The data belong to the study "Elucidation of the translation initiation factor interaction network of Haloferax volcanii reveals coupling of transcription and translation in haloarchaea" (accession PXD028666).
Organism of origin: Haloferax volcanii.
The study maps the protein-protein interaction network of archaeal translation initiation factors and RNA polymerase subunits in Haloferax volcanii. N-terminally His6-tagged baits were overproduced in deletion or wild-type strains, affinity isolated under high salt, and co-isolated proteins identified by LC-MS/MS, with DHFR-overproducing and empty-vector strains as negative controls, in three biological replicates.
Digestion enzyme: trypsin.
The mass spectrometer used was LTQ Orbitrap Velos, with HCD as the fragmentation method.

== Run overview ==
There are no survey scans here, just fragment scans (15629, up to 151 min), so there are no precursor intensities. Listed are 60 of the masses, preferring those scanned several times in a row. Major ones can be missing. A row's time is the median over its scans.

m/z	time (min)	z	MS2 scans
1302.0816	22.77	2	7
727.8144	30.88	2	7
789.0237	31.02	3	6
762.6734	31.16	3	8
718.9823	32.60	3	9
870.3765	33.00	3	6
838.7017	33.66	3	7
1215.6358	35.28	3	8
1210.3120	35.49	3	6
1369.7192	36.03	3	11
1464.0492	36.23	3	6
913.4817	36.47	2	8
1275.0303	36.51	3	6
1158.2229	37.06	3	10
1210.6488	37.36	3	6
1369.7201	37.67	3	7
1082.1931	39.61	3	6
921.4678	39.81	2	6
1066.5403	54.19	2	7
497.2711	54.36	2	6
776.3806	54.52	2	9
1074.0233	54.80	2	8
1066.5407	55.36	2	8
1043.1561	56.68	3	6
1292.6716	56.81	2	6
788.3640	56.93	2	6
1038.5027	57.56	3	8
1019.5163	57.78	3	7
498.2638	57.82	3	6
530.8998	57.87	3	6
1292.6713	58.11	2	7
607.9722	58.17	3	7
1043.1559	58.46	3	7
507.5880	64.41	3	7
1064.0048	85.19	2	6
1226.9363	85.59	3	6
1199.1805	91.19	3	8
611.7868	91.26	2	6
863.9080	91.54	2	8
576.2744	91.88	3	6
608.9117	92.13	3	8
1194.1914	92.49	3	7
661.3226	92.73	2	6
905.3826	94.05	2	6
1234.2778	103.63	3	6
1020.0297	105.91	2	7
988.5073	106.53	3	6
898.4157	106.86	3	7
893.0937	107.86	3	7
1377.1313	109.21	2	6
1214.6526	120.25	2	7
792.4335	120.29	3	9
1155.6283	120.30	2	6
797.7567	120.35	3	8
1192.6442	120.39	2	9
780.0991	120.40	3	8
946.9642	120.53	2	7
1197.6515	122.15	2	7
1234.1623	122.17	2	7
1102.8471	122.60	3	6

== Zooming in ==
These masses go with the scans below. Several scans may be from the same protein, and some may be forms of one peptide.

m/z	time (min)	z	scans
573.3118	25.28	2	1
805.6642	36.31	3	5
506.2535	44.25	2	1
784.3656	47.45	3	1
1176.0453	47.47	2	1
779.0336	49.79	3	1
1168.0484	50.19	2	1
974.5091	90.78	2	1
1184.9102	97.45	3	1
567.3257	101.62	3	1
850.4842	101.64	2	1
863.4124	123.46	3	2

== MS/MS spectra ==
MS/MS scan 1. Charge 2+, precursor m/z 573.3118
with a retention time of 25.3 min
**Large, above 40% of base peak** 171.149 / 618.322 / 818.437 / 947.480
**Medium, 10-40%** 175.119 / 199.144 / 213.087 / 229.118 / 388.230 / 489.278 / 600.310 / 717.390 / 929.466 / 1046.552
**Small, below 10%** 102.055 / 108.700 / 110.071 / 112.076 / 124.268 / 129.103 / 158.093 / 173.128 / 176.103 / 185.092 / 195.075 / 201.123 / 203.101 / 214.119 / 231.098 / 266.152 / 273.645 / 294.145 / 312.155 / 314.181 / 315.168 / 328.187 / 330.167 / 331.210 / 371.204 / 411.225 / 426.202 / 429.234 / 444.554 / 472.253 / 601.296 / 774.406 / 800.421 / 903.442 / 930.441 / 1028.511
Peptide: DLVTVLGTDGR (prob. 0.50); else DLVTLVGTDGR (prob. 0.10); else another sequence or form (prob. 0.40)
Marked peaks, assuming the first: 158.093 (y1-NH3), 175.119 (y1), 201.123 (a2), 229.118 (b2), 328.187 (b3), 411.225 (b4-H2O), 429.234 (b4), 600.310 (y6-H2O), 601.296 (y6-NH3), 618.322 (y6), 717.390 (y7), 800.421 (y8-H2O), 818.437 (y8)

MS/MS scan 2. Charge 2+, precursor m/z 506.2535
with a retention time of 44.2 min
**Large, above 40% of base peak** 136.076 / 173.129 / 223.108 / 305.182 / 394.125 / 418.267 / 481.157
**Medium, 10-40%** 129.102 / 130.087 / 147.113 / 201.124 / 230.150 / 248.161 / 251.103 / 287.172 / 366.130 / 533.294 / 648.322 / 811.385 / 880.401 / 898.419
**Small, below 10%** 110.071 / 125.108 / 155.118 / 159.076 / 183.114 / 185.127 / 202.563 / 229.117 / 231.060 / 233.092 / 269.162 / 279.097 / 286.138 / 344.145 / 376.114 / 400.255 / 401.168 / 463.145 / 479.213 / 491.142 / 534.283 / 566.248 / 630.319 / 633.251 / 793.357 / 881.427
Peptide: LSYDDIGTK (prob. 0.99)
Marked peaks: 129.102 (y1-H2O), 130.087 (y1-NH3), 136.076 (Imm-Y), 147.113 (y1), 159.076 (internal-GT), 173.129 (a2), 183.114 (b2-H2O), 201.124 (b2), 223.108 (internal-SY-CO), 229.117 (internal-DI), 230.150 (y2-H2O), 231.060 (internal-DD), 233.092 (internal-SY-H2O), 248.161 (y2), 251.103 (internal-SY), 279.097 (internal-YD), 286.138 (internal-DIG), 287.172 (y3-H2O), 305.182 (y3), 344.145 (internal-DDI), 366.130 (internal-SYD), 394.125 (internal-YDD), 400.255 (y4-H2O), 401.168 (internal-DDIG), 418.267 (y4), 479.213 (b4), 481.157 (internal-SYDD), 533.294 (y5), 648.322 (y6), 811.385 (y7), 880.401 (y8-H2O), 898.419 (y8)

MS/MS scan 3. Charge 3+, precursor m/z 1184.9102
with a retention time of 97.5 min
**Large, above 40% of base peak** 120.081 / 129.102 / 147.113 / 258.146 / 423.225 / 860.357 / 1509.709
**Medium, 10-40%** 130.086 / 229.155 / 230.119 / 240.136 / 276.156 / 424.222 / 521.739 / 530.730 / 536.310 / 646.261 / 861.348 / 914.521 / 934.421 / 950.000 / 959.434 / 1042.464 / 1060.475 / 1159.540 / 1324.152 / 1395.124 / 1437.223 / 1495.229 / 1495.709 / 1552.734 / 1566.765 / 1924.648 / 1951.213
Peptide: MADRGDVDVTVTTGGTGVTPDDRTVEAATQLFEK (prob. 0.90)
Marked peaks: 120.081 (Imm-F), 129.102 (y1-H2O), 130.086 (y1-NH3), 147.113 (y1), 258.146 (y2-H2O), 276.156 (y2), 423.225 (y3), 521.739 (b10-H2O^2+), 536.310 (y4), 646.261 (b6), 860.357 (b8), 959.434 (b9), 1042.464 (b10-H2O), 1060.475 (b10), 1159.540 (b11)

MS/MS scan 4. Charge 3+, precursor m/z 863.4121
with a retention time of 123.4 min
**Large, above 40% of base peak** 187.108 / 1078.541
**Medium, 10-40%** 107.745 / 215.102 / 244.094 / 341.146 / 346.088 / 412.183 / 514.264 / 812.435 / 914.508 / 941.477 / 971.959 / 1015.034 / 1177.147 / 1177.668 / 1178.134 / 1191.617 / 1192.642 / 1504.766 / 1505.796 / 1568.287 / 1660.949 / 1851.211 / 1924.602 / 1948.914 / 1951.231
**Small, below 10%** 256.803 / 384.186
Peptide: DVDDDPAGDAIAELLHEAGHSVSVR (prob. 0.90)
Marked peaks: 187.108 (a2), 215.102 (b2), 244.094 (internal-AGD), 341.146 (internal-DPAG), 346.088 (internal-DDD), 412.183 (internal-PAGDA), 812.435 (y8), 941.477 (y9), 1015.034 (y20^2+), 1078.541 (y10), 1191.617 (y11), 1504.766 (y14)

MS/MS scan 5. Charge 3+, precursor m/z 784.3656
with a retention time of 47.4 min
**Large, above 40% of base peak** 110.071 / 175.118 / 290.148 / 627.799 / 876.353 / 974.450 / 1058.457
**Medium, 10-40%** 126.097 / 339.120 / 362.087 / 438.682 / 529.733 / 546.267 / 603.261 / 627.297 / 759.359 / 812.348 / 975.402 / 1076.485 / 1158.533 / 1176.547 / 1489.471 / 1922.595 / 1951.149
Peptide: M[+15.9949]ADRGDVDVTVTTGGTGVTPDDR (prob. 0.90)
Marked peaks: 175.118 (y1), 290.148 (y2), 438.682 (b8^2+), 529.733 (b10-H2O^2+), 759.359 (y7), 812.348 (b8-CH4SO), 876.353 (b8), 974.450 (y10), 975.402 (b9), 1058.457 (b10-H2O), 1076.485 (b10), 1158.533 (b11-NH3), 1176.547 (y12)

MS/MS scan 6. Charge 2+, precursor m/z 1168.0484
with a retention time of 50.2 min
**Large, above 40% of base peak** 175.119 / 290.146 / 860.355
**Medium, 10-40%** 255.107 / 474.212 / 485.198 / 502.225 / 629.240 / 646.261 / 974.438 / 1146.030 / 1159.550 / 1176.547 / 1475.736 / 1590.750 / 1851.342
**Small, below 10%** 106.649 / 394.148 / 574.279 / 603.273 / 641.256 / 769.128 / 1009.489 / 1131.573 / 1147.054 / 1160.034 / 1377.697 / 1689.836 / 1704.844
Compared with scan 5, the neutral mass is about 15.99 Da lighter. Recurring here: scan 5's y1, y2 and y12. Moved by the same mass: that scan's b8 to 860.355.
Peptide: MADRGDVDVTVTTGGTGVTPDDR (prob. 0.99)
Marked peaks: 175.119 (y1), 290.146 (y2), 474.212 (b4), 485.198 (y4-NH3), 502.225 (y4), 603.273 (y5), 629.240 (b6-NH3), 646.261 (b6), 860.355 (b8), 1009.489 (y20^2+), 1159.550 (b11), 1176.547 (y12), 1475.736 (y15), 1590.750 (y16), 1689.836 (y17)

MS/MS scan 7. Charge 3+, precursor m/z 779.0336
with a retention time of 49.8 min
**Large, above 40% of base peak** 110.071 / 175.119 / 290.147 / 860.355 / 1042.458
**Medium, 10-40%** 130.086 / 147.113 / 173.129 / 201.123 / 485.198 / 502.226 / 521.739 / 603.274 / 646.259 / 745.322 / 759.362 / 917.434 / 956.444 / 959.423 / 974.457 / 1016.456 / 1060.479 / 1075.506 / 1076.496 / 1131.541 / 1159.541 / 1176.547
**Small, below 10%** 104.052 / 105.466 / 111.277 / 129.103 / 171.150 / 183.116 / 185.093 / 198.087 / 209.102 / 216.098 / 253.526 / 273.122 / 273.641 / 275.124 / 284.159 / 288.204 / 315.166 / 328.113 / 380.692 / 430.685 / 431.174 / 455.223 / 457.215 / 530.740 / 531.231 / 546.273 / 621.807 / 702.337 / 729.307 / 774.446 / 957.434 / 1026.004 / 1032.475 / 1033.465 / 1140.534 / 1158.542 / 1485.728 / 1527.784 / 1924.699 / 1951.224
The same neutral mass as scan 6, at another charge and at about the same time. Recurring here: that scan's b6, b8, b11, y1, y2, y4, y5 and y12.
Peptide: MADRGDVDVTVTTGGTGVTPDDR (prob. 0.99)
Marked peaks: 104.052 (Imm-M), 173.129 (internal-VT-CO), 175.119 (y1), 198.087 (internal-TGG-H2O), 201.123 (internal-VT), 216.098 (internal-TGG), 273.122 (y2-NH3), 290.147 (y2), 315.166 (internal-GTGV), 328.113 (internal-PDD), 430.685 (b8^2+), 485.198 (y4-NH3), 502.226 (y4), 521.739 (b10-H2O^2+), 530.740 (b10^2+), 531.231 (b5), 603.274 (y5), 646.259 (b6), 702.337 (y6), 745.322 (b7), 759.362 (y7), 860.355 (b8), 917.434 (y9), 956.444 (y10-H2O), 957.434 (y10-NH3), 959.423 (b9), 974.457 (y10), 1032.475 (a10), 1042.458 (b10-H2O), 1060.479 (b10), 1075.506 (y11), 1131.541 (a11), 1158.542 (y12-H2O), 1159.541 (b11), 1176.547 (y12)

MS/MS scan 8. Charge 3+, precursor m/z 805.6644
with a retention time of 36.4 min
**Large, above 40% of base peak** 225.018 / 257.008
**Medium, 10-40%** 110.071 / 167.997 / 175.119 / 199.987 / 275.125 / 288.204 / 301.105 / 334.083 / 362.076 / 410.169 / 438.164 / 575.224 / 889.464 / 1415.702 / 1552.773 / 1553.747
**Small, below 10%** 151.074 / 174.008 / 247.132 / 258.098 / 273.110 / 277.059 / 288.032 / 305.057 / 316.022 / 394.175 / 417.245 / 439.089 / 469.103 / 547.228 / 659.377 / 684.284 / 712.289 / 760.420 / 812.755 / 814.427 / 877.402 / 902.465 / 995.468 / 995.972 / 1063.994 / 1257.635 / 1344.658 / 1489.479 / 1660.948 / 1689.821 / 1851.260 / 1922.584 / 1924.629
Peptide: none found

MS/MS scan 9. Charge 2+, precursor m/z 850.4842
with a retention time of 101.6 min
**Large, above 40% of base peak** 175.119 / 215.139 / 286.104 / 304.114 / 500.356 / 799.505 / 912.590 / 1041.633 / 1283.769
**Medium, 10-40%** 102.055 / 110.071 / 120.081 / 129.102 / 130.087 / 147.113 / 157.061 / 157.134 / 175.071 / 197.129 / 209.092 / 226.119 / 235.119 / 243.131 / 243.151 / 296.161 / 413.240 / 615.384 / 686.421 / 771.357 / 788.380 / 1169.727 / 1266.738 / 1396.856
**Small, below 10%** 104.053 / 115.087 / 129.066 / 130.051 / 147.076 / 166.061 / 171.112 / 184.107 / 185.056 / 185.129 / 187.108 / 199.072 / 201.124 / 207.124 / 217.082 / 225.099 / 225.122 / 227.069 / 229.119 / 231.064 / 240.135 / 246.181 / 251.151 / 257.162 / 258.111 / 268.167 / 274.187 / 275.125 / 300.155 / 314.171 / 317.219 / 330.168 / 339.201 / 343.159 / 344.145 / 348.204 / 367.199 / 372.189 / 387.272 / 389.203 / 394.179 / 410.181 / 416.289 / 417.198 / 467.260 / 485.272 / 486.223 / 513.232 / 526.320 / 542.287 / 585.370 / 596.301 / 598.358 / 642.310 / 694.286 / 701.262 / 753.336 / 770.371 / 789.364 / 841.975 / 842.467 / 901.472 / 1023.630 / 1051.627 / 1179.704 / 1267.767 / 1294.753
Peptide: SSELNKELLADLIVR (prob. 0.99)
Marked peaks: 102.055 (Imm-E), 147.076 (a2), 157.061 (b2-H2O), 157.134 (internal-LA-CO), 175.071 (b2), 175.119 (y1), 185.129 (internal-LA), 199.072 (internal-SE-H2O), 201.124 (internal-DL-CO), 217.082 (internal-SE), 229.119 (internal-DL), 257.162 (y2-NH3), 274.187 (y2), 286.104 (b3-H2O), 300.155 (internal-LAD), 304.114 (b3), 330.168 (internal-SEL), 372.189 (internal-NKE), 387.272 (y3), 389.203 (a4), 413.240 (internal-LLAD), 417.198 (b4), 485.272 (internal-ELNK), 500.356 (y4), 513.232 (b5-H2O), 585.370 (y10^2+), 598.358 (y5-NH3), 615.384 (y5), 642.310 (b6-NH3), 686.421 (y6), 770.371 (b7-H2O), 771.357 (b7-NH3), 788.380 (b7), 799.505 (y7), 841.975 (prec-NH3^2+), 901.472 (b8), 912.590 (y8), 1023.630 (y9-H2O), 1041.633 (y9), 1169.727 (y10), 1266.738 (y11-NH3), 1283.769 (y11), 1396.856 (y12)

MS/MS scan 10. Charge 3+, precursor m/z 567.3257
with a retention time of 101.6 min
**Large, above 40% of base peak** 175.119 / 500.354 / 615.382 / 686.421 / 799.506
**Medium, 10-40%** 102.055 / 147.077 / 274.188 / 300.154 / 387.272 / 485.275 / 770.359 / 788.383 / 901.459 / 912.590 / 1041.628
The same neutral mass as scan 9, in a different charge state and at about the same time. Recurring here: that scan's y2, y3, y4, y5, y6, y7, y8 and y9.
Peptide: SSELNKELLADLIVR (prob. 0.99)
Marked peaks: 102.055 (Imm-E), 147.077 (a2), 175.119 (y1), 274.188 (y2), 300.154 (internal-LAD), 387.272 (y3), 485.275 (internal-ELNK), 500.354 (y4), 615.382 (y5), 686.421 (y6), 770.359 (b7-H2O), 788.383 (b7), 799.506 (y7), 901.459 (b8), 912.590 (y8), 1041.628 (y9)

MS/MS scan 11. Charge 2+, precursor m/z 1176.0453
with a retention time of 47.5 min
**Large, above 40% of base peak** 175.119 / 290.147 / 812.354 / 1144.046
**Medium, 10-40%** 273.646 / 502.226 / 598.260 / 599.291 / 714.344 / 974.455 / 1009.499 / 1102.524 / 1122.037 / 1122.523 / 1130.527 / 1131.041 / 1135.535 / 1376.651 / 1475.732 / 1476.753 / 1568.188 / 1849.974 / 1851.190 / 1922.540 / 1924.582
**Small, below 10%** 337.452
The same neutral mass as scan 5, in a different charge state and at about the same time. Shared peaks include that scan's y1, y2 and y10.
Peptide: M[+15.9949]ADRGDVDVTVTTGGTGVTPDDR (prob. 0.90)
Marked peaks: 175.119 (y1), 290.147 (y2), 502.226 (y4), 598.260 (b6-CH4SO), 812.354 (b8-CH4SO), 974.455 (y10), 1009.499 (y20^2+), 1102.524 (y22^2+), 1144.046 (prec-CH4SO^2+), 1475.732 (y15)

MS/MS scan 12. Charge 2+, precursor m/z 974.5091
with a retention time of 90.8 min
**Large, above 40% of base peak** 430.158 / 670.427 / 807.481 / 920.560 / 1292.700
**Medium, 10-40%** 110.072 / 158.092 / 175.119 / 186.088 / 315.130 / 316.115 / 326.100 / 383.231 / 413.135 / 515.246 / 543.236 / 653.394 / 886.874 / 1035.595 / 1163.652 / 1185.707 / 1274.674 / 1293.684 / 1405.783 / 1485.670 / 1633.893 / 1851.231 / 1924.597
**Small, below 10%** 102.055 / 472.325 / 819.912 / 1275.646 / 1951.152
Peptide: NAEDLLEQDIHPTAIIR (prob. 0.99)
Marked peaks: 102.055 (Imm-E), 110.072 (Imm-H), 158.092 (a2), 175.119 (y1), 186.088 (b2), 315.130 (b3), 316.115 (internal-AED), 383.231 (internal-PTAI), 413.135 (b4-NH3), 430.158 (b4), 472.325 (y4), 515.246 (a5), 543.236 (b5), 653.394 (y6-NH3), 670.427 (y6), 807.481 (y7), 920.560 (y8), 1035.595 (y9), 1163.652 (y10), 1274.674 (y11-H2O), 1292.700 (y11), 1405.783 (y12), 1633.893 (y14)

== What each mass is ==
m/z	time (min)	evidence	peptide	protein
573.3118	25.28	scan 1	DLVTVLGTDGR (only a guess)	-
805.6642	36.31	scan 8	unlabelled	-
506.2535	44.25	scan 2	LSYDDIGTK	Molybdenum cofactor biosynthesis protein (A0A8T5CVB5)
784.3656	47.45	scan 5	M[+15.9949]ADRGDVDVTVTTGGTGVTPDDR	Molybdenum cofactor biosynthesis protein (A0A8T5CVB5)
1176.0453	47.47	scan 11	M[+15.9949]ADRGDVDVTVTTGGTGVTPDDR	Molybdenum cofactor biosynthesis protein (A0A8T5CVB5)
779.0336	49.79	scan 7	MADRGDVDVTVTTGGTGVTPDDR	Molybdenum cofactor biosynthesis protein (A0A8T5CVB5)
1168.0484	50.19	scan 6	MADRGDVDVTVTTGGTGVTPDDR	Molybdenum cofactor biosynthesis protein (A0A8T5CVB5)
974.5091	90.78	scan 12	NAEDLLEQDIHPTAIIR	cct2
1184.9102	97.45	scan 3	MADRGDVDVTVTTGGTGVTPDDRTVEAATQLFEK	Molybdenum cofactor biosynthesis protein (A0A8T5CVB5)
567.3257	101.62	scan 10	SSELNKELLADLIVR	cct2
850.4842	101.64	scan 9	SSELNKELLADLIVR	cct2
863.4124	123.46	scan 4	DVDDDPAGDAIAELLHEAGHSVSVR	Molybdenum cofactor biosynthesis protein (A0A8T5CVB5)

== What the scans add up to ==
- Scans 2, 3, 4, 5, 6, 7 and 11: 4 peptides of Molybdenum cofactor biosynthesis protein (JK351_04385, A0A8T5CVB5). These scans cover residues 50-74, 91-124 and 136-144 of its 194 residues.
- Scans 9, 10 and 12: 2 peptides of Thermosome subunit 2 (cct2, O30560). These scans cover residues 112-128 and 168-182 of its 557 residues.